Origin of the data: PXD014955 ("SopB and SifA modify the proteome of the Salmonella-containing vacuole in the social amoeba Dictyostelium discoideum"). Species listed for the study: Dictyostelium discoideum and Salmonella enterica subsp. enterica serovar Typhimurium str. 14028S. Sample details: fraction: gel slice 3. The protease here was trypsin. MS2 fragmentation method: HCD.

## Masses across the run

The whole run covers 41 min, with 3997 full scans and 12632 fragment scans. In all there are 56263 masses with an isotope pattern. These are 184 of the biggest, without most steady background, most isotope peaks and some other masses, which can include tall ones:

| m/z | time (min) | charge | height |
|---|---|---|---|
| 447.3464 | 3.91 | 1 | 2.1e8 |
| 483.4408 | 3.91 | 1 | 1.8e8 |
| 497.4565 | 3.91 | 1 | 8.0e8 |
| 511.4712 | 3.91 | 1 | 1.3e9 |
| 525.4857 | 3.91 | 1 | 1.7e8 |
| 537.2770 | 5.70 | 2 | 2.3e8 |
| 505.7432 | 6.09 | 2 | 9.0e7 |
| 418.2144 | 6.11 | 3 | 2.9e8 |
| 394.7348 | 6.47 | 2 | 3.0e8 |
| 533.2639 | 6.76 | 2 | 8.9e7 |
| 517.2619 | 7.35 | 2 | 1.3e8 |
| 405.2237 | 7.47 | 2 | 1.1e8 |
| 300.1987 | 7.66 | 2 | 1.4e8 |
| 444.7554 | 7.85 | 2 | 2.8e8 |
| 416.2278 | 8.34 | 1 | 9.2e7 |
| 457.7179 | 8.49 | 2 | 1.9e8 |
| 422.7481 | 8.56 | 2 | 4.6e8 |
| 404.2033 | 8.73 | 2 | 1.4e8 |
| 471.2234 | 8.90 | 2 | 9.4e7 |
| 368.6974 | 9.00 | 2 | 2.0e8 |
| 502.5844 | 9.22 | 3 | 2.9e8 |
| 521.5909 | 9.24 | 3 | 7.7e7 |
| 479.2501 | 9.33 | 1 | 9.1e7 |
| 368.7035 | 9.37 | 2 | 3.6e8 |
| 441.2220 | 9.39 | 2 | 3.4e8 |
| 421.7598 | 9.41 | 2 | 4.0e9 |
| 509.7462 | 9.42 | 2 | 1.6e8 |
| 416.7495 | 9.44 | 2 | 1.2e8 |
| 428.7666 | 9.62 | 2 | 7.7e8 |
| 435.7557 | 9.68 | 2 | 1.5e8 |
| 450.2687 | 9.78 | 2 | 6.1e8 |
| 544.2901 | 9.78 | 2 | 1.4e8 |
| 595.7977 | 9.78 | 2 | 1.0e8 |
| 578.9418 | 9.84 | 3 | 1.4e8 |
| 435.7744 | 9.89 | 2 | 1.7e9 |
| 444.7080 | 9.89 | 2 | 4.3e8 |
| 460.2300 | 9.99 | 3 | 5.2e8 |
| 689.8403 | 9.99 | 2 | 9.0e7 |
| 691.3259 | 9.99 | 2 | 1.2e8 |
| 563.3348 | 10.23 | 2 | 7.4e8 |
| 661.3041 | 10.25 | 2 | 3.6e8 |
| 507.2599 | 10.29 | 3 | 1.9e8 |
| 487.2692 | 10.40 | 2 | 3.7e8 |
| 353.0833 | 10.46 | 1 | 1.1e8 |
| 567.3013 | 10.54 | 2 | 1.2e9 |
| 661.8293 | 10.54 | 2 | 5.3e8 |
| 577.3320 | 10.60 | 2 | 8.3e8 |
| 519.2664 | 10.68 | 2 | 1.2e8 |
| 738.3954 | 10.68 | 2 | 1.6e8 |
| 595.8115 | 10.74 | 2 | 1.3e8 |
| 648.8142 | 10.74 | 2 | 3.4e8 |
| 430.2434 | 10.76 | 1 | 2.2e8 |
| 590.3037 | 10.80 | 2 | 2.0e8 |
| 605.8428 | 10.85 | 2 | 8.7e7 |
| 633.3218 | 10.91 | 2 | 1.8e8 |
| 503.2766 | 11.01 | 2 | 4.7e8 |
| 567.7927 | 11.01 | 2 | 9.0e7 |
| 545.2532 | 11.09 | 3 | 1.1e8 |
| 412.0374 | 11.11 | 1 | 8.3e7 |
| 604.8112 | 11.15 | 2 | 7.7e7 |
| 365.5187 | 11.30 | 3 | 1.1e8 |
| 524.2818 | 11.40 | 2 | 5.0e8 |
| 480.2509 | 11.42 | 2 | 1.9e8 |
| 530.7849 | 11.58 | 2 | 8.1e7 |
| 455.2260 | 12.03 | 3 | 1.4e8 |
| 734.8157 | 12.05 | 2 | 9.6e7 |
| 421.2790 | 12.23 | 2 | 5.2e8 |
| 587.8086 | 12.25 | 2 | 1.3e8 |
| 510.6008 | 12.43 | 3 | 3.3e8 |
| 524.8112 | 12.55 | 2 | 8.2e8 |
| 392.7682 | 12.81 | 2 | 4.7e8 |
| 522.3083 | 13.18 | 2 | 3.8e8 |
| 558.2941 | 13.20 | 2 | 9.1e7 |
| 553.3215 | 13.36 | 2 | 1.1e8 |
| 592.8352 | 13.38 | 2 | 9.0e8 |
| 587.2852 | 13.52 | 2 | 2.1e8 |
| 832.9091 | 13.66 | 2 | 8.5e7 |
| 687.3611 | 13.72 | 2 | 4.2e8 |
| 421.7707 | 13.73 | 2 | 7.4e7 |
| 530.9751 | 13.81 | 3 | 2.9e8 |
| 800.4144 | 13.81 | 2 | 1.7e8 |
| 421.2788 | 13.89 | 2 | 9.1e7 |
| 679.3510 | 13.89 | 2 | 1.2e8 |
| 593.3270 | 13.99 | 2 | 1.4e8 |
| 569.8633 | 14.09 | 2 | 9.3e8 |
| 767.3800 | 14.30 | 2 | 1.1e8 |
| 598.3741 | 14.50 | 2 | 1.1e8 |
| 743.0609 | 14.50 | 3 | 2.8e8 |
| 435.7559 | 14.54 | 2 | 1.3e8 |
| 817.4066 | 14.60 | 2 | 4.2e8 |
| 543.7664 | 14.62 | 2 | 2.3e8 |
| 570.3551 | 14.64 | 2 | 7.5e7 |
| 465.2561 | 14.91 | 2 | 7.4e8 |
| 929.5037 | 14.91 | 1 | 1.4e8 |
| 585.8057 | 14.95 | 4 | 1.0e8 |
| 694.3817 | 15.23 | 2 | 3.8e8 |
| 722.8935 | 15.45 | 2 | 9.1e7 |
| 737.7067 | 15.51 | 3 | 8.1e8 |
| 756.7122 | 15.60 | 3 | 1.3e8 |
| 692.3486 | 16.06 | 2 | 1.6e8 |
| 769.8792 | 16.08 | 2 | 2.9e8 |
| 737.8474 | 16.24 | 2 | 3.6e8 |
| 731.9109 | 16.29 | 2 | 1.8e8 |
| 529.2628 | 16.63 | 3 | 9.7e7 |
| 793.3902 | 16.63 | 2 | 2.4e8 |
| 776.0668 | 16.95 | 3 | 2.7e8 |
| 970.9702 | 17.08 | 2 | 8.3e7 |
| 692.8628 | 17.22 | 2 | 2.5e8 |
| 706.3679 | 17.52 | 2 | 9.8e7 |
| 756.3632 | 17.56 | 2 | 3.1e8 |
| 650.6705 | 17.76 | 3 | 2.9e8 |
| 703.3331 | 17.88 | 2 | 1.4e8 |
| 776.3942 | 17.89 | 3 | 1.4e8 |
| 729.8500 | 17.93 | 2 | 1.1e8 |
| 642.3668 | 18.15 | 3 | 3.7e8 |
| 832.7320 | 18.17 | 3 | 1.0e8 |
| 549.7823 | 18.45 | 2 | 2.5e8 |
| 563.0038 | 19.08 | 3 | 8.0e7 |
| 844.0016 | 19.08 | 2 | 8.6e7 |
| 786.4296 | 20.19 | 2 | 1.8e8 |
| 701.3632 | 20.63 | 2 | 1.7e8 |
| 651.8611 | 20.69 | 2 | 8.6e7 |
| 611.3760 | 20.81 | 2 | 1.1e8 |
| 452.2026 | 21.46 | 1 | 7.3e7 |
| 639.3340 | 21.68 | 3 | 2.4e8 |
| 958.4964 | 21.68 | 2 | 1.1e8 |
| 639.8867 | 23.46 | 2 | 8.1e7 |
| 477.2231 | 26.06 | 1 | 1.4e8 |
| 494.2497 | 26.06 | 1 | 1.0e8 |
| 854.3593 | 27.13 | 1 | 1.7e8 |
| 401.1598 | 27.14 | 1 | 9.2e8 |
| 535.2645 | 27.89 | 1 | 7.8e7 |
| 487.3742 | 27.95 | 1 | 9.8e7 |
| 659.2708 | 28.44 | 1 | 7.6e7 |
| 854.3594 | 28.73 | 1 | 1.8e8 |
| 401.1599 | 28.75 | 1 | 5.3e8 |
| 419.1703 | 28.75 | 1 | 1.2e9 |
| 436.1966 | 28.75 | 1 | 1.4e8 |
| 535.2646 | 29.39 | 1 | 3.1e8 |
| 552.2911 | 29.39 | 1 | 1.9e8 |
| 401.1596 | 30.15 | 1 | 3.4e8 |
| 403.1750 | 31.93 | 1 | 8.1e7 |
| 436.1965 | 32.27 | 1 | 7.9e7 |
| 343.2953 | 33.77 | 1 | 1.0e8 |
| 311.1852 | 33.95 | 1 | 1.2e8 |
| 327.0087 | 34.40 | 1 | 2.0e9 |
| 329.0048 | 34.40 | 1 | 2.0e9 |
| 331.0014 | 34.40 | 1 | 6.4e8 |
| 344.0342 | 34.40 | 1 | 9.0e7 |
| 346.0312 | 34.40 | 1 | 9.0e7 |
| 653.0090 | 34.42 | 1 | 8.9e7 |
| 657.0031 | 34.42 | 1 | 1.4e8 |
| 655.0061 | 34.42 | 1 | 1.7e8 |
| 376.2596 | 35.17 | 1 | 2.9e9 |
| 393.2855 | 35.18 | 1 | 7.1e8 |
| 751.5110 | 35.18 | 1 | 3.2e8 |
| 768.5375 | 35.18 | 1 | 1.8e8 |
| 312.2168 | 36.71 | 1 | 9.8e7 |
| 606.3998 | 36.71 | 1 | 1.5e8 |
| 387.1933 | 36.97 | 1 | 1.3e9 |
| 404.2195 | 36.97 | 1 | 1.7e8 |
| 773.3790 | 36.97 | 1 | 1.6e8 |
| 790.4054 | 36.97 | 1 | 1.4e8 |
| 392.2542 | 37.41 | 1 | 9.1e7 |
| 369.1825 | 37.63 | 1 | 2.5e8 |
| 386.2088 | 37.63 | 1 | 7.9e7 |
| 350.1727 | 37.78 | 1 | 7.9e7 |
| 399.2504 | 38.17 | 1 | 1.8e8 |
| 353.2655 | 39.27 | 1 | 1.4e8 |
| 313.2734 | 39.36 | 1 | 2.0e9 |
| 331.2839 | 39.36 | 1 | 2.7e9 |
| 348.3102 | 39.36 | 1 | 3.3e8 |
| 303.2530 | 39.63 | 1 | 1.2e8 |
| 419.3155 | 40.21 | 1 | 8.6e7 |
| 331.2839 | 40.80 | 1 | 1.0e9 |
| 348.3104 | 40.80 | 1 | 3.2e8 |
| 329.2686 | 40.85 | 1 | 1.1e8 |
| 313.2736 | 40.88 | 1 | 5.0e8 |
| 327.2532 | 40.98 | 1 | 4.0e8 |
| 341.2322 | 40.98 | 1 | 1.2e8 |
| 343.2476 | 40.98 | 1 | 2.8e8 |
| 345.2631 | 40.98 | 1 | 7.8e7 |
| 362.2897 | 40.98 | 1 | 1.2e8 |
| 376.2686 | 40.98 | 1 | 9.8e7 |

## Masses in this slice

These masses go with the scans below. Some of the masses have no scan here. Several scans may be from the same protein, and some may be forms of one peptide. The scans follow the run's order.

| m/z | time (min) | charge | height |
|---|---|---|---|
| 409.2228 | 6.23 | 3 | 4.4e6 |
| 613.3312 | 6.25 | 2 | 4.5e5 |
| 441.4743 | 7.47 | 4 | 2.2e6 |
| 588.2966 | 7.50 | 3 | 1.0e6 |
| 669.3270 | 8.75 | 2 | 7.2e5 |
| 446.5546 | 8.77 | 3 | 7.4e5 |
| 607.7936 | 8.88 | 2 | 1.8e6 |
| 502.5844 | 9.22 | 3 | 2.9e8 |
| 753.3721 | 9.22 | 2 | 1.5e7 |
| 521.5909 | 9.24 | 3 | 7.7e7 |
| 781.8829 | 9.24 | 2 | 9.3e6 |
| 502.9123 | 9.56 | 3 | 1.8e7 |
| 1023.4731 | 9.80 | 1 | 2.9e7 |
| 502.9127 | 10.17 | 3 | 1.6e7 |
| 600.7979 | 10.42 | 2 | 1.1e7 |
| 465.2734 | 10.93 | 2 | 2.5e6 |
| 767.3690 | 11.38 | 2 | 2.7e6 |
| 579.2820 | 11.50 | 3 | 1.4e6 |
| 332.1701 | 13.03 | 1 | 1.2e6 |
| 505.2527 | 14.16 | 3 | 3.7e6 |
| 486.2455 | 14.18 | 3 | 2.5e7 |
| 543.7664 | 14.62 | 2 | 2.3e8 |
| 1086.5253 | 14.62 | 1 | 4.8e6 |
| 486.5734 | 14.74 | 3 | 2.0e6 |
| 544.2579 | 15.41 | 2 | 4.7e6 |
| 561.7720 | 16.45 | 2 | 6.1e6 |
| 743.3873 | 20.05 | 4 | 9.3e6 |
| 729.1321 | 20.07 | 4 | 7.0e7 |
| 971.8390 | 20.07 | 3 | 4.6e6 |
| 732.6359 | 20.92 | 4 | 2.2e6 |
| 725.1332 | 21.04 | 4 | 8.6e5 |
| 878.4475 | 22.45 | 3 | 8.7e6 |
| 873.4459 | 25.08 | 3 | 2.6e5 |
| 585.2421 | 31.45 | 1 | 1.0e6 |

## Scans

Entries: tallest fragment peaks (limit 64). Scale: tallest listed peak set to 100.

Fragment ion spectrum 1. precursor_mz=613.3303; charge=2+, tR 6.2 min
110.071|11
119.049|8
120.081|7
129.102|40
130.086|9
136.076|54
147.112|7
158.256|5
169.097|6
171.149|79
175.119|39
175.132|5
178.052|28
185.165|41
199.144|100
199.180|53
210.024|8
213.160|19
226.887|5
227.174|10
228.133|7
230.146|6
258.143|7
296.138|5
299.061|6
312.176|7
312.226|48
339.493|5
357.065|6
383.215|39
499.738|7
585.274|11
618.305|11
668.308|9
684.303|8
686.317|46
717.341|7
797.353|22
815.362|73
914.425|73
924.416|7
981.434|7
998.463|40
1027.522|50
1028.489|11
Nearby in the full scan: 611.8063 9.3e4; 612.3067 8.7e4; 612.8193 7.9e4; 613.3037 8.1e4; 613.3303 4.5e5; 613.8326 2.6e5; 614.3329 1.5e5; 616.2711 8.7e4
Identified fragments:
y1	175.12
y3	383.22
y5	585.27
y6	686.32
y7	815.36
y8	914.43
y9	1027.52
b2	199.14
b3	312.23
y6-H2O	668.31
y7-H2O	797.35
a2	171.15
int VI-CO	185.17
int VI	213.16
Imm-H	110.07
First choice: VVIVETSDHAR, probability 99%
Protein: Major vault protein alpha (mvpA, P34118)

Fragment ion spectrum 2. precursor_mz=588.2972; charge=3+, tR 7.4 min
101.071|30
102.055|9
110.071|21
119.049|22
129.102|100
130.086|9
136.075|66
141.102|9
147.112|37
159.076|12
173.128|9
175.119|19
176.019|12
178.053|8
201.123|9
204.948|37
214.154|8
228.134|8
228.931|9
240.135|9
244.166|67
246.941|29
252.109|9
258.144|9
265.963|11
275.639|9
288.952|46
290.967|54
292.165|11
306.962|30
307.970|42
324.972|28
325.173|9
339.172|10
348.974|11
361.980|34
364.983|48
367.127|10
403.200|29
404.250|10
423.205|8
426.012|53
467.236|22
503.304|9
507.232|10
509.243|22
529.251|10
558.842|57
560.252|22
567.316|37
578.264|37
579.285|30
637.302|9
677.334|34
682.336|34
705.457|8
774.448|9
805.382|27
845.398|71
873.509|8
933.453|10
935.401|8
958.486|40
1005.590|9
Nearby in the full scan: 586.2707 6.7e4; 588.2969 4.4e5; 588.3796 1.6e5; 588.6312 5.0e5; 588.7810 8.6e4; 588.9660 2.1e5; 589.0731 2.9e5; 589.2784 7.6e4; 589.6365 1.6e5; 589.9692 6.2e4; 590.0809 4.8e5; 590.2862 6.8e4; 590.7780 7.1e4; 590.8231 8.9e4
Identified fragments:
y1	147.11
y3	404.25
y4	567.32
y5	682.34
y6	845.40
y6++	423.21
y7	958.49
b5	507.23
b6	578.26
b7	677.33
b7++	339.17
b8	805.38
b8++	403.20
y1-H2O	129.10
y1-NH3	130.09
y2-H2O	258.14
b6-H2O	560.25
a2	141.10
Imm-Q	101.07
Imm-E	102.06
Imm-H	110.07
Imm-Y	136.08
First choice: APHNSAVQIYDYKEK, probability 99%
Protein: Major vault protein alpha (mvpA, P34118)

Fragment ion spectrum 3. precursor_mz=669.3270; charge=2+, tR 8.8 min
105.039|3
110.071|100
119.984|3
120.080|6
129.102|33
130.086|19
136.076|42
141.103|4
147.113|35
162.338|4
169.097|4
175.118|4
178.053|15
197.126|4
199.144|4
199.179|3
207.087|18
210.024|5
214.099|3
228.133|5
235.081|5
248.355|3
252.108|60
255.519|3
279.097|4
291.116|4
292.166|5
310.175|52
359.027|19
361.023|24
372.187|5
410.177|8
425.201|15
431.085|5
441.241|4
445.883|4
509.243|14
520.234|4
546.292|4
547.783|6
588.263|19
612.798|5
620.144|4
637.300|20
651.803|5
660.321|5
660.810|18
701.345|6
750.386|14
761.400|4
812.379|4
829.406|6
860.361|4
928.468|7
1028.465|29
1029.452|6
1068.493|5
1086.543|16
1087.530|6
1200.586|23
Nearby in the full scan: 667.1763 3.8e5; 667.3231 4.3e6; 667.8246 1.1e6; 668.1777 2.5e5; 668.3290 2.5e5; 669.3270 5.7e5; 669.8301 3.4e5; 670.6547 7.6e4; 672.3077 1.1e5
Identified fragments:
y1	147.11
y2	310.18
y3	425.20
y4	588.26
y5	701.35
y6	829.41
y7	928.47
y9	1086.54
y10	1200.59
b2	252.11
b4	410.18
b5	509.24
b6	637.30
b7	750.39
b9	1028.47
y1-H2O	129.10
y1-NH3	130.09
y2-H2O	292.17
y6-NH3	812.38
b2-NH3	235.08
prec-H2O++	660.32
prec-NH3++	660.81
int VQ	228.13
int YD	279.10
int NSAV	372.19
int QIYD	520.23
Imm-H	110.07
Imm-Y	136.08
First choice: HNSAVQIYDYK, probability 99%
Protein: Major vault protein alpha (mvpA, P34118)

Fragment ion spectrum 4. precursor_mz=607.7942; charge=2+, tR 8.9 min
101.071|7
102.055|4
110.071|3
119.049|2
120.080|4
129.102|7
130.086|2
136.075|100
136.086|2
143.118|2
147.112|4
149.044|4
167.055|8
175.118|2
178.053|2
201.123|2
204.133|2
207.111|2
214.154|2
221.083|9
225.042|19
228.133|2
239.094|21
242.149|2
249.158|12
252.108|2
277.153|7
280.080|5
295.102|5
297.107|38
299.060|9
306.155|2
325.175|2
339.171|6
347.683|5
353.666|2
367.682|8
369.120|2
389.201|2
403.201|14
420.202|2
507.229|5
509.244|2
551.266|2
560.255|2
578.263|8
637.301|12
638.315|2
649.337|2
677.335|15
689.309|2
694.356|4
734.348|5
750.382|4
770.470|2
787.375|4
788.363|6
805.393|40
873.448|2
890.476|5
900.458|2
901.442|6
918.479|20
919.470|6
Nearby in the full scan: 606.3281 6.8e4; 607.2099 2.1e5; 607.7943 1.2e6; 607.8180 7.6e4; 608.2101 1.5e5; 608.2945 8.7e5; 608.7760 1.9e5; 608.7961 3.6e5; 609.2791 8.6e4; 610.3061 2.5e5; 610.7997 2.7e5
Compared with scan 2, this peptide measures about 548.30 Da lighter. Recurring here: scan 2's b5, b6, b7, b7++, b8 and b8++. Moved by the same mass: that scan's y6 to 297.11 (y2 here).
Identified fragments:
y2	297.11
b3	306.16
b4	420.20
b5	507.23
b6	578.26
b7	677.34
b7++	339.17
b8	805.39
b8++	403.20
b9	918.48
b6-H2O	560.26
b8-H2O	787.38
b8-NH3	788.36
b9-H2O	900.46
a7	649.34
int QI-CO	214.15
int VQ	228.13
int QI	242.15
int IY-CO	249.16
int HN	252.11
int IY	277.15
Imm-Q	101.07
Imm-H	110.07
Imm-Y	136.08
First choice: APHNSAVQIYD, probability 99%
Protein: Major vault protein alpha (mvpA, P34118)

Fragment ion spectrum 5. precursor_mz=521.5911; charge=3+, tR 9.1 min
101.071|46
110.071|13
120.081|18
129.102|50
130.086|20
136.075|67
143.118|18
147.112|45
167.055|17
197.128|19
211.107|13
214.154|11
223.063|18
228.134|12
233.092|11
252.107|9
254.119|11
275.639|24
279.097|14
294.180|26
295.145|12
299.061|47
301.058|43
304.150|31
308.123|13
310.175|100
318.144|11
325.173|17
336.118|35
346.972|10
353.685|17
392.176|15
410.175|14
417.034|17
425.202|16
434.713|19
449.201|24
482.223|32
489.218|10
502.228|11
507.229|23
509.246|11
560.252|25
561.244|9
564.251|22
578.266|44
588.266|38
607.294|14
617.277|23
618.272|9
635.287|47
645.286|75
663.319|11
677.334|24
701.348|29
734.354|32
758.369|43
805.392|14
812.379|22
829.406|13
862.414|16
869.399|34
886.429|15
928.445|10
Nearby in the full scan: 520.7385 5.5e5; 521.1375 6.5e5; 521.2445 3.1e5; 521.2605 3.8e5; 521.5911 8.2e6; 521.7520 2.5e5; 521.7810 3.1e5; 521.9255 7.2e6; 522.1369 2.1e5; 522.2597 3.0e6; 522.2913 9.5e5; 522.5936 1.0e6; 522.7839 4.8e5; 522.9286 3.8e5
Against scan 2, the neutral mass is about 200.12 Da lighter. Shared peaks include scan 2's b5, b6, b7, b8 and y1. Moved by the same mass: scan 2's y5 to 482.22 (y3 here), y6 to 645.29 (y4 here), y7 to 758.37 (y5 here).
Identified fragments:
y1	147.11
y2	310.18
y3	482.22
y4	645.29
y5	758.37
y6	886.43
b5	507.23
b5++	254.12
b6	578.27
b7	677.33
b8	805.39
y1-H2O	129.10
y1-NH3	130.09
y6-NH3	869.40
y6-H2O++	434.71
b5-H2O	489.22
b6-H2O	560.25
b6-NH3	561.24
int HNSA	410.18
int IYD[Carbamidomethyl]	449.20
Imm-Q	101.07
Imm-H	110.07
Imm-Y	136.08
First choice: APHNSAVQIYD[Carbamidomethyl]YK, probability 60%; something else, probability 40%
Protein: Major vault protein alpha (mvpA, P34118), if the peptide is right

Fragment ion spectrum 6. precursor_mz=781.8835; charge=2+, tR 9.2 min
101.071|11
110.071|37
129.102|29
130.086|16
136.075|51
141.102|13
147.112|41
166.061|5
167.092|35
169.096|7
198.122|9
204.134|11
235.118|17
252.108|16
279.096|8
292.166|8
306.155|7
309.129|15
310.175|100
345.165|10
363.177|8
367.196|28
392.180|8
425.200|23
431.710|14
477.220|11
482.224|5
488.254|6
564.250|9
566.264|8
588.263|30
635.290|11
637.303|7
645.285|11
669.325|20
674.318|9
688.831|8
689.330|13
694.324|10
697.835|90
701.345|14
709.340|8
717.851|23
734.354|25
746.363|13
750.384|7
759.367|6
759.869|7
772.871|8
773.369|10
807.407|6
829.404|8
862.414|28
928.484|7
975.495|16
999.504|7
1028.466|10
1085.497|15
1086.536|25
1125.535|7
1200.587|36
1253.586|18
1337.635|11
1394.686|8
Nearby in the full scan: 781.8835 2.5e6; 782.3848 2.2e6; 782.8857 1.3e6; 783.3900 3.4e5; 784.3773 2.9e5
Compared with scan 3, the neutral mass is about 225.11 Da heavier. The peaks in common include scan 3's y2, y3, y4, y5, y6, y7, y9 and y10. Moved by the same mass: scan 3's b2 to 477.22 (b4 here), b4 to 635.29 (b6 here), b5 to 734.35 (b7 here), b6 to 862.41 (b8 here), b7 to 975.50 (b9 here).
Identified fragments:
y1	147.11
y2	310.18
y3	425.20
y4	588.26
y5	701.35
y6	829.40
y7	928.48
y8	999.50
y9	1086.54
y10	1200.59
y11++	697.84
y12++	746.36
b2	169.10
b3	363.18
b4	477.22
b5	564.25
b6	635.29
b7	734.35
b8	862.41
b8++	431.71
b9	975.50
b9++	488.25
b11	1253.59
y1-H2O	129.10
y1-NH3	130.09
y2-H2O	292.17
y11-H2O++	688.83
y11-NH3++	689.33
b3-H2O	345.17
a2	141.10
prec-H2O++	772.87
prec-NH3++	773.37
int YD	279.10
int H[Carbamidomethyl]N	309.13
int IYD	392.18
Imm-Q	101.07
Imm-H	110.07
Imm-Y	136.08
First choice: APH[Carbamidomethyl]NSAVQIYDYK, probability 70%; something else, probability 30%
Protein: Major vault protein alpha (mvpA, P34118), if the peptide is right

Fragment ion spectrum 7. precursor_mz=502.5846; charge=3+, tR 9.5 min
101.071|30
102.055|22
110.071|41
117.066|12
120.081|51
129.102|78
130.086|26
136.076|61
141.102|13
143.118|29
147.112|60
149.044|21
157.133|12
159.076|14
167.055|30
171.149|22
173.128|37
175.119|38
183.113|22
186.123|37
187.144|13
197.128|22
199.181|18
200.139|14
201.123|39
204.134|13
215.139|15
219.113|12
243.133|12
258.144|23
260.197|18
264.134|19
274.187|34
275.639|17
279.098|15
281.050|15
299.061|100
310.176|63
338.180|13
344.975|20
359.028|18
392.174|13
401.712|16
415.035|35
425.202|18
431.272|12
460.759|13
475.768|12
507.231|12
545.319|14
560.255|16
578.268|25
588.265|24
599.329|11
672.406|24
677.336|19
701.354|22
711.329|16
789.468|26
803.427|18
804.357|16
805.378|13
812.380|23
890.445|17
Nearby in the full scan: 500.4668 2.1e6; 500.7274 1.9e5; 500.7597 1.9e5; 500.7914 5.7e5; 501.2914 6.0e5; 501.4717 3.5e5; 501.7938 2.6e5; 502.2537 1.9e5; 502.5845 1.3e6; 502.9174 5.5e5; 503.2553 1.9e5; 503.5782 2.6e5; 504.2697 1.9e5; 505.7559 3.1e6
Relative to scan 3, the neutral mass is about 168.09 Da heavier. The peaks in common include that scan's y1, y2, y3, y4 and y5. Shifted by that mass: scan 3's b4 to 578.27 (b6 here), b5 to 677.34 (b7 here).
Identified fragments:
y1	147.11
y2	310.18
y3	425.20
y4	588.27
y5	701.35
b5	507.23
b6	578.27
b7	677.34
y1-H2O	129.10
y1-NH3	130.09
y6-NH3	812.38
b6-H2O	560.26
a2	141.10
int SAV	258.14
Imm-Q	101.07
Imm-H	110.07
Imm-Y	136.08
First choice: APHNSAVQIYDYK, probability 99%
Protein: Major vault protein alpha (mvpA, P34118)

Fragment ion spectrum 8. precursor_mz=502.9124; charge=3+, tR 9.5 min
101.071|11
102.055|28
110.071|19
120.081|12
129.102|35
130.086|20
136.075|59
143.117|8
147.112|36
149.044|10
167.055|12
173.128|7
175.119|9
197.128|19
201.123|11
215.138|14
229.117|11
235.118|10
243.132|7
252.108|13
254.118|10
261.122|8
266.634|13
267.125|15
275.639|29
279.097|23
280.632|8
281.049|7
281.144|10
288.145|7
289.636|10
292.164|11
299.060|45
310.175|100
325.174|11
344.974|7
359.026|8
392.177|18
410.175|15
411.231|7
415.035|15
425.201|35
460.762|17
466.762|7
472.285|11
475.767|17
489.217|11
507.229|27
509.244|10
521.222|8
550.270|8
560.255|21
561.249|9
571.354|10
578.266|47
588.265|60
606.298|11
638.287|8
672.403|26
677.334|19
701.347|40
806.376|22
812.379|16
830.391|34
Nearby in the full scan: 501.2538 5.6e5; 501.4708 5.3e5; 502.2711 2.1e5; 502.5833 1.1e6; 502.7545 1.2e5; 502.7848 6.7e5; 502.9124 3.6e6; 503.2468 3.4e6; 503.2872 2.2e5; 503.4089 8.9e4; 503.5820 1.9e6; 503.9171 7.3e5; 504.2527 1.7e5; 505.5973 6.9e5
Against scan 7, this peptide measures about 0.98 Da heavier. The peaks in common include scan 7's b5, b6, b7, y1, y2, y3, y4 and y5.
Identified fragments:
y1	147.11
y2	310.18
y3	425.20
y4	588.27
y5	701.35
y6	830.39
b5	507.23
b5++	254.12
b6	578.27
b6++	289.64
b7	677.33
b8	806.38
y1-H2O	129.10
y1-NH3	130.09
y2-H2O	292.16
y6-H2O	812.38
b3-H2O	288.15
b5-H2O	489.22
b6-H2O	560.26
b6-H2O++	280.63
a6	550.27
int VQ[Deamidated]-CO	201.12
int Q[Deamidated]I-CO	215.14
int VQ[Deamidated]	229.12
int PH	235.12
int Q[Deamidated]I	243.13
int HN	252.11
int YD	279.10
int HNSA	410.18
int Q[Deamidated]IYD	521.22
int PHNSAV	606.30
Imm-H	110.07
Imm-Y	136.08
First choice: APHNSAVQ[Deamidated]IYDYK, probability 99%
Protein: Major vault protein alpha (mvpA, P34118)

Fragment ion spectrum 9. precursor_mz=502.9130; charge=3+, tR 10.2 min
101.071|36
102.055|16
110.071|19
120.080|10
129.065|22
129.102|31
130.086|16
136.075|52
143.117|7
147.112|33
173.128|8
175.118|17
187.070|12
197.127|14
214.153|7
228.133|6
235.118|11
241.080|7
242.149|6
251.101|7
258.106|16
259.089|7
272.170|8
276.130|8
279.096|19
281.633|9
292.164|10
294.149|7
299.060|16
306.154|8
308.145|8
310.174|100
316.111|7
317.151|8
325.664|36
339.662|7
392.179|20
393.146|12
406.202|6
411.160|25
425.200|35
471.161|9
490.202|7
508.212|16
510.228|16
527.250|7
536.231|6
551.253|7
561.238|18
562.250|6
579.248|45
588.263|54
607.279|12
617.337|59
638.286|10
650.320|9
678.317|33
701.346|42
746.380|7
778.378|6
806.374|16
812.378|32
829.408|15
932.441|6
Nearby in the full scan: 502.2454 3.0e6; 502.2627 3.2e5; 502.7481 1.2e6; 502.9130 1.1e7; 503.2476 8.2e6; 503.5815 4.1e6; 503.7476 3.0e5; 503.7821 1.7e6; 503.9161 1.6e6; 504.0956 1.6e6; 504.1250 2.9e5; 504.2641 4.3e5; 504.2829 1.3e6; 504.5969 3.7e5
Same precursor as scan 8. A modification may sit on another residue here, which would move the fragments between the two sites. Recurring here: that scan's b8, y1, y2, y3, y4 and y5.
Identified fragments:
y1	147.11
y2	310.17
y3	425.20
y4	588.26
y5	701.35
y6	829.41
b3	306.15
b5	508.21
b6	579.25
b7	678.32
b7++	339.66
b8	806.37
y1-H2O	129.10
y1-NH3	130.09
y2-H2O	292.16
y6-NH3	812.38
y6-H2O++	406.20
b5-H2O	490.20
b6-H2O	561.24
a6	551.25
a7	650.32
a8	778.38
int QI-CO	214.15
int VQ	228.13
int PH	235.12
int QI	242.15
int YD-CO	251.10
int YD	279.10
int IYD	392.18
int HN[Deamidated]SA	411.16
int PHN[Deamidated]SAV	607.28
Imm-Q	101.07
Imm-H	110.07
Imm-Y	136.08
First choice: APHN[Deamidated]SAVQIYDYK, probability 95%
Protein: Major vault protein alpha (mvpA, P34118)

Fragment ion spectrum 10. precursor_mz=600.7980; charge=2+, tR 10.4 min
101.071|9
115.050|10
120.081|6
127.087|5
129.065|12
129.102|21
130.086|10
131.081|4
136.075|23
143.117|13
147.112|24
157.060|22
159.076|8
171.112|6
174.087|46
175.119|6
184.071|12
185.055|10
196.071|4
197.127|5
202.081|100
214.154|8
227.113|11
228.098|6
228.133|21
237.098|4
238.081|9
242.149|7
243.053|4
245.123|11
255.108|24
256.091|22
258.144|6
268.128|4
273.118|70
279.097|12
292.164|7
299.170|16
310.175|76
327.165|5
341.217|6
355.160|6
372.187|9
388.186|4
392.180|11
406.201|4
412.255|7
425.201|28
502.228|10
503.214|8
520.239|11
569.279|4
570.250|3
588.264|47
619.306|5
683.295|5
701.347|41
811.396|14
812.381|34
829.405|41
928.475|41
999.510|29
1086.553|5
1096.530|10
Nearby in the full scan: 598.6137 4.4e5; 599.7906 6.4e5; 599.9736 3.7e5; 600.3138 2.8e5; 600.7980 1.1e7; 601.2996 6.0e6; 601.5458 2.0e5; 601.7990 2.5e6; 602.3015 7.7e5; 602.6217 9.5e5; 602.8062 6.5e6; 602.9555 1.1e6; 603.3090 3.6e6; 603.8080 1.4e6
Relative to scan 3, this peptide measures about 137.06 Da lighter. Shared peaks include that scan's y1, y2, y3, y4, y5, y6 and y7. Shifted by that mass: scan 3's b4 to 273.12 (b3 here), b5 to 372.19 (b4 here).
Identified fragments:
y1	147.11
y2	310.18
y3	425.20
y4	588.26
y5	701.35
y6	829.41
y7	928.48
y8	999.51
b2	202.08
b3	273.12
b4	372.19
y1-H2O	129.10
y1-NH3	130.09
y2-H2O	292.16
y4-H2O	570.25
y6-H2O	811.40
y6-NH3	812.38
y6-H2O++	406.20
b2-H2O	184.07
b2-NH3	185.06
b3-H2O	255.11
b3-NH3	256.09
b4-NH3	355.16
a2	174.09
a3	245.12
int SA-CO	131.08
int AV-CO	143.12
int SA	159.08
int AV	171.11
int QI-CO	214.15
int VQ	228.13
int QI	242.15
int SAV	258.14
int YD	279.10
int AVQ	299.17
int VQI	341.22
int IYD	392.18
int AVQI	412.26
int QIYD	520.24
Imm-Q	101.07
Imm-Y	136.08
First choice: NSAVQIYDYK, probability 99%
Protein: Major vault protein alpha (mvpA, P34118)

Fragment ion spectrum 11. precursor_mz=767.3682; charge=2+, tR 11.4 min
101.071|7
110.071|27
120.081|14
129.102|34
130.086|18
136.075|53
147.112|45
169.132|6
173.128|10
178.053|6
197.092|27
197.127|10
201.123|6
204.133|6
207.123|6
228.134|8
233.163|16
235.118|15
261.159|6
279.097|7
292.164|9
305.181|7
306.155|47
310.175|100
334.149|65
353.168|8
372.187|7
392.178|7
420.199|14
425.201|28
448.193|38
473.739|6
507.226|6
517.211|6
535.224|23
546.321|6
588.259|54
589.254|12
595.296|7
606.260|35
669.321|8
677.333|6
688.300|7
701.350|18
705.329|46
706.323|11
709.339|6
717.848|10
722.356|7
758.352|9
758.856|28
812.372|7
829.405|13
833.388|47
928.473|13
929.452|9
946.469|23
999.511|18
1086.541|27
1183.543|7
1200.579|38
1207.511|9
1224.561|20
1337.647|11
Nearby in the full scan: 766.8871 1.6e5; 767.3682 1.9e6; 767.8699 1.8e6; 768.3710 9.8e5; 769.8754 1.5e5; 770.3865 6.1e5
Compared with scan 7, the neutral mass is about 27.99 Da heavier. Recurring here: scan 7's y1, y2, y3, y4 and y5. Moved by the same mass: scan 7's b5 to 535.22, b6 to 606.26, b7 to 705.33.
Identified fragments:
y1	147.11
y2	310.18
y3	425.20
y4	588.26
y5	701.35
y6	829.41
y7	928.47
y8	999.51
y9	1086.54
y10	1200.58
y11	1337.65
y11++	669.32
y12++	717.85
b2	197.09
b3	334.15
b4	448.19
b5	535.22
b6	606.26
b7	705.33
b7++	353.17
b8	833.39
b9	946.47
b9++	473.74
b11	1224.56
y1-H2O	129.10
y1-NH3	130.09
y2-H2O	292.16
y6-NH3	812.37
y12-NH3++	709.34
b5-H2O	517.21
b7-NH3	688.30
b9-NH3	929.45
a3	306.16
a4	420.20
a5	507.23
a7	677.33
prec-NH3++	758.86
int PH-CO	207.12
int VQ	228.13
int PH	235.12
int YD	279.10
int NSAV	372.19
int IYD	392.18
Imm-Q	101.07
Imm-H	110.07
Imm-Y	136.08
First choice: [Formyl]-APHNSAVQIYDYK, probability 90%
Protein: Major vault protein alpha (mvpA, P34118)

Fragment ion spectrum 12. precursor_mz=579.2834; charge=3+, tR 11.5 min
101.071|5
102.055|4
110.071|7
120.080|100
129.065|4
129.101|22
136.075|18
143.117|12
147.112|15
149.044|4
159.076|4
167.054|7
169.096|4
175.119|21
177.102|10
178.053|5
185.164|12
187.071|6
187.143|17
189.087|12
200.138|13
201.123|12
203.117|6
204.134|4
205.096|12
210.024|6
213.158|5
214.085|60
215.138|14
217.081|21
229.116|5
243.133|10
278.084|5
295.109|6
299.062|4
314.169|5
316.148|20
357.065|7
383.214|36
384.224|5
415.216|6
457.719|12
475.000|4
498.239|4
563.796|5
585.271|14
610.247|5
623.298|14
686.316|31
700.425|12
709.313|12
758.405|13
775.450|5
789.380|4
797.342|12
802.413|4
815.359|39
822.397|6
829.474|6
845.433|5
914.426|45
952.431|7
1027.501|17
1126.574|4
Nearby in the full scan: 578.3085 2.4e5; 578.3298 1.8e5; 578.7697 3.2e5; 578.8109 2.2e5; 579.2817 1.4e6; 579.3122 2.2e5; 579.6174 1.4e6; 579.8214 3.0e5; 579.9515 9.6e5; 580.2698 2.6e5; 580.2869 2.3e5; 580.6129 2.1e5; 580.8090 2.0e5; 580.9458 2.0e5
Against scan 1, the neutral mass is about 510.18 Da heavier. Recurring here: scan 1's y1, y3, y5, y6, y7, y8 and y9. Shifted by that mass: scan 1's b2 to 709.31 (b6 here), b3 to 822.40 (b7 here).
Identified fragments:
y1	175.12
y3	383.21
y4	498.24
y5	585.27
y6	686.32
y7	815.36
y8	914.43
y8++	457.72
y9	1027.50
y10	1126.57
y10++	563.80
b2	295.11
b5	610.25
b6	709.31
b7	822.40
y7-H2O	797.34
b7-CH4SO	758.41
int VI-CO	185.16
int TS	189.09
int VE-CO	201.12
int VI	213.16
int TD	217.08
int VE	229.12
int DVV	314.17
int TDV	316.15
int TDVV	415.22
Imm-E	102.06
Imm-H	110.07
Imm-F	120.08
First choice: FM[Oxidation]TDVVIVETSDHAR, probability 99%
Protein: Major vault protein alpha (mvpA, P34118)

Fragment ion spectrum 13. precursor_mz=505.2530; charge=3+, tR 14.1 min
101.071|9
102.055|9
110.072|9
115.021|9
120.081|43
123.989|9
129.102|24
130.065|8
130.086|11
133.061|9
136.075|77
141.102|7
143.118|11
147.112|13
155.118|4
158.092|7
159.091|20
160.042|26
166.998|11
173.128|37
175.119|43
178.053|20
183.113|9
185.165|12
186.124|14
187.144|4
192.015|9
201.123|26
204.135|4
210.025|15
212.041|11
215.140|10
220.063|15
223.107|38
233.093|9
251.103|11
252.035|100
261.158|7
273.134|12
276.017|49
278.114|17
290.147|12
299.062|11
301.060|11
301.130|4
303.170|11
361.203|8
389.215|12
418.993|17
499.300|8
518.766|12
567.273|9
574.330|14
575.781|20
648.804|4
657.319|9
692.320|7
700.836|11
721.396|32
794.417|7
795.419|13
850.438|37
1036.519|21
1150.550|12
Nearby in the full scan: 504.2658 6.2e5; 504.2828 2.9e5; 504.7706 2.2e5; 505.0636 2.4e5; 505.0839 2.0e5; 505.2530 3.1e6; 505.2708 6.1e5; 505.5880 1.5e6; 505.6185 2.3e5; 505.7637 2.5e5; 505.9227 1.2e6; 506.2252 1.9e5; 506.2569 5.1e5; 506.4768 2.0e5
Identified fragments:
y1	175.12
y2	290.15
y3	389.22
y4	574.33
y5	721.40
y5++	361.20
y6	850.44
y7	1036.52
y7++	518.77
y8	1150.55
y8++	575.78
y9++	657.32
y10++	700.84
b2	201.12
y1-NH3	158.09
y8-NH3++	567.27
y9-NH3++	648.80
y10-NH3++	692.32
b2-H2O	183.11
a2	173.13
int SY-CO	223.11
int SY-H2O	233.09
int SY	251.10
int NW-CO	273.13
int YN	278.11
int NW	301.13
Imm-E	102.06
Imm-F	120.08
Imm-Y	136.08
Imm-W	159.09
First choice: LSYNWEFK[Carbamidomethyl]VDR, probability 90%
Protein: Major vault protein alpha (mvpA, P34118)

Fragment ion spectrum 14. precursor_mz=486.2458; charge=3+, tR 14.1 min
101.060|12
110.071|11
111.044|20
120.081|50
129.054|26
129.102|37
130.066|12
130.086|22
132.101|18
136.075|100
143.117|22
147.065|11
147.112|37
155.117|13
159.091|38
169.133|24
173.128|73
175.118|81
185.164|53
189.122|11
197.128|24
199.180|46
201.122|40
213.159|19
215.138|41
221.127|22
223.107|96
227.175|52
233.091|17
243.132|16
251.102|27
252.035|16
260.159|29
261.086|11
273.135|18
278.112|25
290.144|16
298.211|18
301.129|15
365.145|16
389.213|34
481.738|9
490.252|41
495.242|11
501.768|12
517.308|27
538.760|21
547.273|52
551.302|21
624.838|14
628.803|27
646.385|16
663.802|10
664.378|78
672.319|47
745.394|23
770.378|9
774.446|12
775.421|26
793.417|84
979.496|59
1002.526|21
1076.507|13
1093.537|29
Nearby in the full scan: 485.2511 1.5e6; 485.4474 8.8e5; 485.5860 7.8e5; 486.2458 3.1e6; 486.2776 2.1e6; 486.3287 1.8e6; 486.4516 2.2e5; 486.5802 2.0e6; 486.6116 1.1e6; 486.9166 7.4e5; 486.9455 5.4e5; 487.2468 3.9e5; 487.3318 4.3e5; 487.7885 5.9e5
Compared with scan 13, the neutral mass is about 57.02 Da lighter. The peaks in common include scan 13's b2, y1, y2 and y3. Shifted by that mass, divided by the ion's charge: that scan's y4 to 517.31, y5 to 664.38, y6 to 793.42, y7 to 979.50, y7++ to 490.25.
Identified fragments:
y1	175.12
y2	290.14
y3	389.21
y4	517.31
y5	664.38
y6	793.42
y7	979.50
y7++	490.25
y8	1093.54
y8++	547.27
y9++	628.80
y10++	672.32
b2	201.12
y7-NH3++	481.74
y8-NH3	1076.51
y8-NH3++	538.76
y10-NH3++	663.80
a2	173.13
int SY-CO	223.11
int SY-H2O	233.09
int SY	251.10
int NW-CO	273.14
int YN	278.11
int NW	301.13
int SYN	365.15
Imm-F	120.08
Imm-Y	136.08
Imm-W	159.09
First choice: LSYNWEFKVDR, probability 99%
Protein: Major vault protein alpha (mvpA, P34118)

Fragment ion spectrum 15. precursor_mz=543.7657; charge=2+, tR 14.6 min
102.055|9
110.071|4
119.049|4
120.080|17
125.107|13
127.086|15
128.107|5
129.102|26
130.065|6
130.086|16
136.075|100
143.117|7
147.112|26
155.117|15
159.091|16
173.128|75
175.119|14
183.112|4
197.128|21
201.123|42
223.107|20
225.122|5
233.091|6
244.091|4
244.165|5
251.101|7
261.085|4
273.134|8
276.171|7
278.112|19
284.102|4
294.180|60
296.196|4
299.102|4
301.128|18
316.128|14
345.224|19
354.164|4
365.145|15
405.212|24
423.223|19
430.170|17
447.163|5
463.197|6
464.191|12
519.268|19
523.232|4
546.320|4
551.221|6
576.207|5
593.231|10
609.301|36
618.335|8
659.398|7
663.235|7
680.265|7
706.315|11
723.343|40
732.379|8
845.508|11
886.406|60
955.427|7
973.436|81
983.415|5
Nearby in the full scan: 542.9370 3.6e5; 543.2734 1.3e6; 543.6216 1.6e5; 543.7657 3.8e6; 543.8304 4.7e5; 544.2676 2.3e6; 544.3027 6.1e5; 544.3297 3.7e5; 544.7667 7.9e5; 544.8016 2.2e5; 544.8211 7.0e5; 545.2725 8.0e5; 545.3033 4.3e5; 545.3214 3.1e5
Relative to scan 14, the neutral mass is about 370.20 Da lighter. The peaks in common include scan 14's b2. Shifted by that mass: scan 14's y4 to 147.11 (y1 here), y5 to 294.18 (y2 here), y6 to 423.22 (y3 here), y7 to 609.30 (y4 here), y8 to 723.34 (y5 here).
Identified fragments:
y1	147.11
y2	294.18
y3	423.22
y4	609.30
y5	723.34
y6	886.41
y7	973.44
b2	201.12
y1-H2O	129.10
y1-NH3	130.09
y2-H2O	276.17
y3-H2O	405.21
y5-NH3	706.32
y7-H2O	955.43
b2-H2O	183.11
a2	173.13
int SY-CO	223.11
int SY-H2O	233.09
int SY	251.10
int NW-CO	273.13
int YN	278.11
int NW	301.13
int WE	316.13
int SYN	365.15
int NWE	430.17
int WEF	463.20
int YNW	464.19
int SYNW	551.22
int YNWE	593.23
Imm-E	102.06
Imm-F	120.08
Imm-Y	136.08
Imm-W	159.09
First choice: LSYNWEFK, probability 99%
Protein: Major vault protein alpha (mvpA, P34118)

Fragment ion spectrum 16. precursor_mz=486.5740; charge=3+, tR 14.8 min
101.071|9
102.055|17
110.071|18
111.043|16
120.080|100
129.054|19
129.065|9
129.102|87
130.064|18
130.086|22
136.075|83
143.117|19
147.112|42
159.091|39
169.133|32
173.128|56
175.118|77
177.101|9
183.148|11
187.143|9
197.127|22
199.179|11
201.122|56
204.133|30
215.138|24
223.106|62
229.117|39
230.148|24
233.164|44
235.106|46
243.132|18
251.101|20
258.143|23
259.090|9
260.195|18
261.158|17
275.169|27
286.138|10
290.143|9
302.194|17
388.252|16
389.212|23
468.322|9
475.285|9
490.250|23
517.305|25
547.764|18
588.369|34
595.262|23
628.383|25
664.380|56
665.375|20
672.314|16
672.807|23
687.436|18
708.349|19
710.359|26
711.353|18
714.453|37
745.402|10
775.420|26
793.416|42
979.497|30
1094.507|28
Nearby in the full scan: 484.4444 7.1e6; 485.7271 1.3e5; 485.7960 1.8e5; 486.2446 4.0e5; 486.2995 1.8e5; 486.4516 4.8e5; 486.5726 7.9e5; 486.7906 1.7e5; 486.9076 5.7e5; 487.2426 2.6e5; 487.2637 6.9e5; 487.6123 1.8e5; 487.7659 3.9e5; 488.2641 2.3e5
Compared with scan 14, the neutral mass is about 0.98 Da heavier. Shared peaks include scan 14's y1, y2, y3, y4, y5, y6, y7 and y7++. Moved by the same mass, divided by the ion's charge: scan 14's y8 to 1094.51, y8++ to 547.76, y10++ to 672.81.
Identified fragments:
y1	175.12
y2	290.14
y3	389.21
y4	517.31
y5	664.38
y6	793.42
y7	979.50
y7++	490.25
y8	1094.51
y8++	547.76
y10++	672.81
b2	201.12
a2	173.13
Imm-E	102.06
Imm-F	120.08
Imm-Y	136.08
Imm-W	159.09
First choice: LSYN[Deamidated]WEFKVDR, probability 99%
Protein: Major vault protein alpha (mvpA, P34118)

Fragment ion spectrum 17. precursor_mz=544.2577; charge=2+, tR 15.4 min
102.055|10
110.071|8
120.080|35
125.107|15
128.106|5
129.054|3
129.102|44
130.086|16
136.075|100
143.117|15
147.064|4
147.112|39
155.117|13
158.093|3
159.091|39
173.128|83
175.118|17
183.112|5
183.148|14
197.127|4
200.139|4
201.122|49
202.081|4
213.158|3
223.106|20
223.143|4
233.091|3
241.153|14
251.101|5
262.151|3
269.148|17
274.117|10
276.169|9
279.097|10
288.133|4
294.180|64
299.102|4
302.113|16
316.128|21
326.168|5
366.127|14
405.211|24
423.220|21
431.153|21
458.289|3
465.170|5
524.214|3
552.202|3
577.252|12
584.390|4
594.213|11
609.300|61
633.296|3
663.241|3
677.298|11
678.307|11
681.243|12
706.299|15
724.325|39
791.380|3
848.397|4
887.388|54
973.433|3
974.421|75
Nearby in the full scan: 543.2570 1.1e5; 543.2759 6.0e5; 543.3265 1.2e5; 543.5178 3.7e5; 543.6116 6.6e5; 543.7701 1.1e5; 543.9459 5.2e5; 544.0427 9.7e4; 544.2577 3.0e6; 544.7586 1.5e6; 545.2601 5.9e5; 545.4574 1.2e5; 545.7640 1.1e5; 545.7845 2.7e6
Against scan 15, the neutral mass is about 0.98 Da heavier. Recurring here: that scan's b2, y1, y2, y3 and y4. Shifted by that mass: scan 15's y5 to 724.33, y6 to 887.39, y7 to 974.42.
Identified fragments:
y1	147.11
y2	294.18
y3	423.22
y4	609.30
y5	724.33
y6	887.39
y7	974.42
b2	201.12
y1-H2O	129.10
y1-NH3	130.09
y2-H2O	276.17
y3-H2O	405.21
b2-H2O	183.11
a2	173.13
int SY-CO	223.11
int SY-H2O	233.09
int SY	251.10
int N[Deamidated]W-CO	274.12
int YN[Deamidated]	279.10
int WE-CO	288.13
int N[Deamidated]W	302.11
int WE	316.13
int SYN[Deamidated]	366.13
int N[Deamidated]WE	431.15
int YN[Deamidated]WE	594.21
Imm-E	102.06
Imm-F	120.08
Imm-Y	136.08
Imm-W	159.09
First choice: LSYN[Deamidated]WEFK, probability 99%
Protein: Major vault protein alpha (mvpA, P34118)

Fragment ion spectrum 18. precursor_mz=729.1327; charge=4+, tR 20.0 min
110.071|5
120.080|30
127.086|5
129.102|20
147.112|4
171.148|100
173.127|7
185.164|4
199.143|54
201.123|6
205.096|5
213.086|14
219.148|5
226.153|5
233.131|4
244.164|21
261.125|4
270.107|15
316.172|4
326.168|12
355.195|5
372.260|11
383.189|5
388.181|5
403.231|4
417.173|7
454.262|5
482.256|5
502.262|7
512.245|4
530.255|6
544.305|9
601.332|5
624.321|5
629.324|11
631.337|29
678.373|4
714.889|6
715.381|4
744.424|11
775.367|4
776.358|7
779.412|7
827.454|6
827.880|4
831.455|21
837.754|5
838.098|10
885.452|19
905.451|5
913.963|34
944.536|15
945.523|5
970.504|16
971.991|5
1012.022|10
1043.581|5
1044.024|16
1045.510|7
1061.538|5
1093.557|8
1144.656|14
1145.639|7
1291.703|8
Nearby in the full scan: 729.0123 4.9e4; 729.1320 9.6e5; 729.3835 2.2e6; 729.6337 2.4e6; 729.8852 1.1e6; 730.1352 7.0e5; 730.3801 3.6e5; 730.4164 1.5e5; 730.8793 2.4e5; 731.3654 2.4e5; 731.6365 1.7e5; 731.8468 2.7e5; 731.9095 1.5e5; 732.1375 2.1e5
Identified fragments:
y1	147.11
y2	244.16
y3	372.26
y5	544.31
y6	631.34
y6++	316.17
y7	744.42
y8	831.46
y9	944.54
y11	1144.66
y13++	714.89
y14++	779.41
y16++	885.45
y17++	913.96
y18++	970.50
y19++	1044.02
y20++	1093.56
y23+++	837.75
b2	199.14
b4	403.23
b8	827.45
y1-H2O	129.10
y2-H2O	226.15
y17-NH3++	905.45
y19-CH4SO++	1012.02
a2	171.15
int TV-CO	173.13
int TV	201.12
int FG	205.10
int PD	213.09
int M[Oxidation]L-CO	233.13
int M[Oxidation]L	261.13
int GPD	270.11
int PDL	326.17
int GPDL	383.19
int SGDK	388.18
int FGPD	417.17
Imm-H	110.07
Imm-F	120.08
First choice: VVFGPDLVM[Oxidation]LGPDEHFTVLSLSGDKPK, probability 99%
Protein: Major vault protein alpha (mvpA, P34118)

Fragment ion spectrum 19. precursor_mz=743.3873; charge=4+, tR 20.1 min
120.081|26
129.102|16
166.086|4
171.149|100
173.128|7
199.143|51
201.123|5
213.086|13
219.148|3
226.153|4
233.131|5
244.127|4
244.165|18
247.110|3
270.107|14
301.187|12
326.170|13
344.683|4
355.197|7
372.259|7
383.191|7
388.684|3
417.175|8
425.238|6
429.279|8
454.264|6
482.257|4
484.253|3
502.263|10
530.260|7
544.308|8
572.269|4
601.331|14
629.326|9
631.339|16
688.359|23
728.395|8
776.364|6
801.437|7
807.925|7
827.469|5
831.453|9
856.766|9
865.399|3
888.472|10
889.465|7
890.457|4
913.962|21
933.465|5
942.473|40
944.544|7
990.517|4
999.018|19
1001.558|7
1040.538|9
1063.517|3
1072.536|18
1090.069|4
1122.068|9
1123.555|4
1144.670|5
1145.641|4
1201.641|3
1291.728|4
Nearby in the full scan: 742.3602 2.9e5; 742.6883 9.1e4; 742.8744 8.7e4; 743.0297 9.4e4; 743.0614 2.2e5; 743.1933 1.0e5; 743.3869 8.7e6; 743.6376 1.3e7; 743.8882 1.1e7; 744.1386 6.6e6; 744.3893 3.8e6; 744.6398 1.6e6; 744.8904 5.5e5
Identified fragments:
y2	244.17
y3	372.26
y4	544.31
y5	601.33
y6	688.36
y6++	344.68
y7	801.44
y8	888.47
y9	1001.56
y14++	807.93
y16++	913.96
y17++	942.47
y18++	999.02
y19++	1072.54
y20++	1122.07
y23+++	856.77
b2	199.14
b7	728.40
b8	827.47
y1-H2O	129.10
y2-H2O	226.15
y17-H2O++	933.47
y19-CH4SO++	1040.54
y20-CH4SO++	1090.07
a2	171.15
int TV-CO	173.13
int TV	201.12
int PD	213.09
int VM[Oxidation]	247.11
int GPD	270.11
int PDL	326.17
int GPDL	383.19
int FGPD	417.18
int PDLV	425.24
int PDLVM[Oxidation]	572.27
Imm-F	120.08
First choice: VVFGPDLVM[Oxidation]LGPDEHFTVLSLSGD[Carbamidomethyl]KPK, probability 45%; VVFGPDLVM[Oxidation]LGPDEHFTVLSLSGDK[Carbamidomethyl]PK, probability 15%; something else, probability 40%
The site of the modification is ambiguous.
Protein: Major vault protein alpha (mvpA, P34118), if the peptide is right

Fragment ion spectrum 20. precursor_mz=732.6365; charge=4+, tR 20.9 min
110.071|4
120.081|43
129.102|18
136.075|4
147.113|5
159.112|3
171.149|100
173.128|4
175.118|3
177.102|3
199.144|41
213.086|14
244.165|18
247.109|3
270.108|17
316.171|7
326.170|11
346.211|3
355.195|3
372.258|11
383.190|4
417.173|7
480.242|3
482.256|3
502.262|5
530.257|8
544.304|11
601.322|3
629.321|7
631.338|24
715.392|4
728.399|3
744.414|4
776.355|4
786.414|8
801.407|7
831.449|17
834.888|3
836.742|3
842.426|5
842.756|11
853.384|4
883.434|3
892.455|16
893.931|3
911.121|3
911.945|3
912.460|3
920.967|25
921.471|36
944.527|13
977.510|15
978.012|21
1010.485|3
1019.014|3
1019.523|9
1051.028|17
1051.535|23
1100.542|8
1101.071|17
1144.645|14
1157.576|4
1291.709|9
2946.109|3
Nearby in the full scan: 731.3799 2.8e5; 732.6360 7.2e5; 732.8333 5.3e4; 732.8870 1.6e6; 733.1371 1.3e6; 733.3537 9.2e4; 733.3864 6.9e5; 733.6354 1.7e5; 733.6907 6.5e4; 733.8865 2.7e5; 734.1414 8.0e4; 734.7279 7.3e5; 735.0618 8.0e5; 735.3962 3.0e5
Compared with scan 18, this peptide measures about 14.02 Da heavier. Shared peaks include that scan's y3, y5, y6, y6++, y7, y8, y9 and y11. Shifted by that mass, divided by the ion's charge: scan 18's y14++ to 786.41, y17++ to 920.97, y18++ to 977.51, y19++ to 1051.03, y20++ to 1100.54.
Identified fragments:
y1	147.11
y2	244.17
y3	372.26
y5	544.30
y6	631.34
y6++	316.17
y7	744.41
y8	831.45
y9	944.53
y11	1144.65
y12	1291.71
y14++	786.41
y17++	920.97
y18++	977.51
y19++	1051.03
y20++	1100.54
y23+++	842.43
b2	199.14
b3	346.21
b7	728.40
b16++	892.46
y1-H2O	129.10
y17-H2O++	911.95
y17-NH3++	912.46
b16-H2O++	883.43
a2	171.15
int PD	213.09
int VM[Oxidation]	247.11
int GPD	270.11
int PDL	326.17
int GPDL	383.19
int FGPD	417.17
Imm-H	110.07
Imm-F	120.08
y23+++ isotope	842.76
y17++ isotope	921.47
y18++ isotope	978.01
y19++ isotope	1051.54
First choice: VVFGPDLVM[Oxidation]LGPDE[Methyl]HFTVLSLSGDKPK, probability 85%; something else, probability 15%
Protein: Major vault protein alpha (mvpA, P34118)

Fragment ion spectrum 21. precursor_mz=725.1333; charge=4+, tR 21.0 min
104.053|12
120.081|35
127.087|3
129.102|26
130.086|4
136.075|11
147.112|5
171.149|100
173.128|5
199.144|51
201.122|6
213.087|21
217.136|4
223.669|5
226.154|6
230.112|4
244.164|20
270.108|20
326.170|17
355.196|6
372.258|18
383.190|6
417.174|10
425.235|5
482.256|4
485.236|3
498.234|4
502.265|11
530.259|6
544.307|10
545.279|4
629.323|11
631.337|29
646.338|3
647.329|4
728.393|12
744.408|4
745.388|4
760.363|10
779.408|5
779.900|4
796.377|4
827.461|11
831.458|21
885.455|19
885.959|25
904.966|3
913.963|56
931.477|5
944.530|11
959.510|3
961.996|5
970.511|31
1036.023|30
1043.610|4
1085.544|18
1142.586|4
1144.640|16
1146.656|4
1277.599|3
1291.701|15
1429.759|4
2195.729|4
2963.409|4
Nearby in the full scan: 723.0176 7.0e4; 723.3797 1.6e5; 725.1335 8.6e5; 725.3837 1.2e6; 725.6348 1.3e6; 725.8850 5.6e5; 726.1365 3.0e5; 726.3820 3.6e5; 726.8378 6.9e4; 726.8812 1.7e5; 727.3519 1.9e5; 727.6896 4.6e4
Compared with scan 18, the neutral mass is about 16.00 Da lighter. Shared peaks include that scan's y7, y8, y9, y11, y14++, y16++, y17++ and y18++. Moved by the same mass, divided by the ion's charge: scan 18's y19++ to 1036.02, y20++ to 1085.54.
Identified fragments:
y1	147.11
y2	244.16
y3	372.26
y5	544.31
y6	631.34
y7	744.41
y8	831.46
y9	944.53
y10	1043.61
y11	1144.64
y12	1291.70
y14++	779.41
y16++	885.46
y17++	913.96
y18++	970.51
y18+++	647.33
y19++	1036.02
y20++	1085.54
b2	199.14
b7	728.39
b8	827.46
y1-H2O	129.10
y1-NH3	130.09
y2-H2O	226.15
y17-H2O++	904.97
y18-NH3++	962.00
a2	171.15
int TV-CO	173.13
int TV	201.12
int PD	213.09
int GPD	270.11
int PDL	326.17
int GPDL	383.19
int FGPD	417.17
int PDLV	425.24
Imm-M	104.05
Imm-F	120.08
y16++ isotope	885.96
First choice: VVFGPDLVMLGPDEHFTVLSLSGDKPK, probability 99%
Protein: Major vault protein alpha (mvpA, P34118)

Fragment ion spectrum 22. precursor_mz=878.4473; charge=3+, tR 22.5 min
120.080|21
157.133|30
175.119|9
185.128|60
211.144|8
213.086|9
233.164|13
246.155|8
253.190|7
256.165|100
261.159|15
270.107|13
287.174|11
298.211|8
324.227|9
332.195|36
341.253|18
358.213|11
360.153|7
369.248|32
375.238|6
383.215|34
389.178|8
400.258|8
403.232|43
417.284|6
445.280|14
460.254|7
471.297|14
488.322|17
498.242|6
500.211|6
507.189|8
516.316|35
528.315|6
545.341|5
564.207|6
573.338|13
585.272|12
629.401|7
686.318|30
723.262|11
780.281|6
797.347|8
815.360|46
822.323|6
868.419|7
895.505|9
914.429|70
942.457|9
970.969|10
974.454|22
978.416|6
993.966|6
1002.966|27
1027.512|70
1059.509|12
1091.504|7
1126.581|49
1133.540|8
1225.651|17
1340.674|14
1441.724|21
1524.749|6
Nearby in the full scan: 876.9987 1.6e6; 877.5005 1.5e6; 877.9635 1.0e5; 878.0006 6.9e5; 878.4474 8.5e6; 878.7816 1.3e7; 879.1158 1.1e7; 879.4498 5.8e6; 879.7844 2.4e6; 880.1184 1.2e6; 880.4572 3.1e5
Relative to scan 12, the neutral mass is about 897.49 Da heavier. Shared peaks include scan 12's y3, y4, y5, y6, y7, y8, y9 and y10.
Identified fragments:
y1	175.12
y2	246.16
y3	383.22
y4	498.24
y5	585.27
y6	686.32
y7	815.36
y8	914.43
y9	1027.51
y10	1126.58
y11	1225.65
y12	1340.67
y13	1441.72
y15++	868.42
y17++	974.45
y18++	1002.97
y19++	1059.51
b2	185.13
b3	256.17
b4	369.25
b5	516.32
b6	629.40
y7-H2O	797.35
y17-CH4SO++	942.46
y18-CH4SO++	970.97
y18-H2O++	993.97
a2	157.13
a4	341.25
a5	488.32
int PD	213.09
int LF-CO	233.16
int LF	261.16
int GPD	270.11
int IAL	298.21
int ALF	332.20
int PDF	360.15
int IALF	445.28
int PDFM[Oxidation]	507.19
int PDFM[Oxidation]TD	723.26
Imm-F	120.08
First choice: AIALFLGPDFM[Oxidation]TDVVIVETSDHAR, probability 99%
Protein: Major vault protein alpha (mvpA, P34118)

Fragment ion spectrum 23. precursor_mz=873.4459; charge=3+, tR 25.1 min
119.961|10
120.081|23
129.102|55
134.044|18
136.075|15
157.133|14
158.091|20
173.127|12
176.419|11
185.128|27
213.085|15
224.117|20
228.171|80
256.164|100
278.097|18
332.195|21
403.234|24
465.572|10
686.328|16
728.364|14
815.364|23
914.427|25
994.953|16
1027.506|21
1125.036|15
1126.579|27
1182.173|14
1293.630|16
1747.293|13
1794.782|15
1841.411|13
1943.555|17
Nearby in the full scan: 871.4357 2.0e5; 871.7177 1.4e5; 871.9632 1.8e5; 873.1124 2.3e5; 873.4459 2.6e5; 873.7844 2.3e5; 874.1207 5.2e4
Identified fragments:
y6	686.33
y7	815.36
y8	914.43
y9	1027.51
y10	1126.58
y18++	994.95
y20++	1125.04
b2	185.13
b3	256.16
y1-NH3	158.09
a2	157.13
a3	228.17
int PD	213.09
int ALF	332.20
Imm-F	120.08
First choice: AIALFLGPDFMTDVVIVETSDHAR isolated at M+1, probability 90%
Protein: Major vault protein alpha (mvpA, P34118)

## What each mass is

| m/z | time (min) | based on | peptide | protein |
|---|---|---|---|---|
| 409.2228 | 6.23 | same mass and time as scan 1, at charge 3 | VVIVETSDHAR | mvpA |
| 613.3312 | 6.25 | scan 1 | VVIVETSDHAR | mvpA |
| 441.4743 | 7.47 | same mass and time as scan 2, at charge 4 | APHNSAVQIYDYKEK | mvpA |
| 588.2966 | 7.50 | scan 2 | APHNSAVQIYDYKEK | mvpA |
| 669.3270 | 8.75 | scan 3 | HNSAVQIYDYK | mvpA |
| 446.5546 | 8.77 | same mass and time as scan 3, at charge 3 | HNSAVQIYDYK | mvpA |
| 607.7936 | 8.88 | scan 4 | APHNSAVQIYD | mvpA |
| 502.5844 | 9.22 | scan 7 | APHNSAVQIYDYK | mvpA |
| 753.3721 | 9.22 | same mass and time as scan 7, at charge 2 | APHNSAVQIYDYK | mvpA |
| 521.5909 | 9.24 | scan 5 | APHNSAVQIYD[Carbamidomethyl]YK (uncertain) | mvpA, if the peptide is right |
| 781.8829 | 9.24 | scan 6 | APH[Carbamidomethyl]NSAVQIYDYK (uncertain) | mvpA, if the peptide is right |
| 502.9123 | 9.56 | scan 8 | APHNSAVQ[Deamidated]IYDYK | mvpA |
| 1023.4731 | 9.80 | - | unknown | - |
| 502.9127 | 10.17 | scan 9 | APHN[Deamidated]SAVQIYDYK | mvpA |
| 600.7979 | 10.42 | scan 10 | NSAVQIYDYK | mvpA |
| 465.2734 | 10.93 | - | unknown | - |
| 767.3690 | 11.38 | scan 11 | [Formyl]-APHNSAVQIYDYK | mvpA |
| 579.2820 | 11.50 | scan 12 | FM[Oxidation]TDVVIVETSDHAR | mvpA |
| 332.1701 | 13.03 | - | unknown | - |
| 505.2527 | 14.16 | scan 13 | LSYNWEFK[Carbamidomethyl]VDR | mvpA |
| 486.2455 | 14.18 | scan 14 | LSYNWEFKVDR | mvpA |
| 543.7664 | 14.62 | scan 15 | LSYNWEFK | mvpA |
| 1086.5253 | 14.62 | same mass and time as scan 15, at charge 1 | LSYNWEFK | mvpA |
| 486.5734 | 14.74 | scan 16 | LSYN[Deamidated]WEFKVDR | mvpA |
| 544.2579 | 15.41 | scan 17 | LSYN[Deamidated]WEFK | mvpA |
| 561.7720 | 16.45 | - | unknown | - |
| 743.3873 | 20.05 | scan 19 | VVFGPDLVM[Oxidation]LGPDEHFTVLSLSGD[Carbamidomethyl]KPK (only a guess) | mvpA, if the peptide is right |
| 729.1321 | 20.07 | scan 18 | VVFGPDLVM[Oxidation]LGPDEHFTVLSLSGDKPK | mvpA |
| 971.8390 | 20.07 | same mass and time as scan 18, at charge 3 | VVFGPDLVM[Oxidation]LGPDEHFTVLSLSGDKPK | mvpA |
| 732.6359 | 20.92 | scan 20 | VVFGPDLVM[Oxidation]LGPDE[Methyl]HFTVLSLSGDKPK | mvpA |
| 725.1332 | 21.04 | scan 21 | VVFGPDLVMLGPDEHFTVLSLSGDKPK | mvpA |
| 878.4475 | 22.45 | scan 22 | AIALFLGPDFM[Oxidation]TDVVIVETSDHAR | mvpA |
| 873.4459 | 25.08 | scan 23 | AIALFLGPDFMTDVVIVETSDHAR isolated at M+1 | mvpA |
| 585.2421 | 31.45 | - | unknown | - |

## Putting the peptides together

- Scans 1, 2, 3, 4, 7, 8, 9, 10, 11, 12, 13, 14, 15, 16, 17, 18, 20, 21, 22 and 23: 11 peptides of Major vault protein alpha (mvpA, P34118). These scans cover residues 447-461, 465-491, 498-521 and 526-536 of its 843 residues. Scans 5, 6 and 19 may belong here too.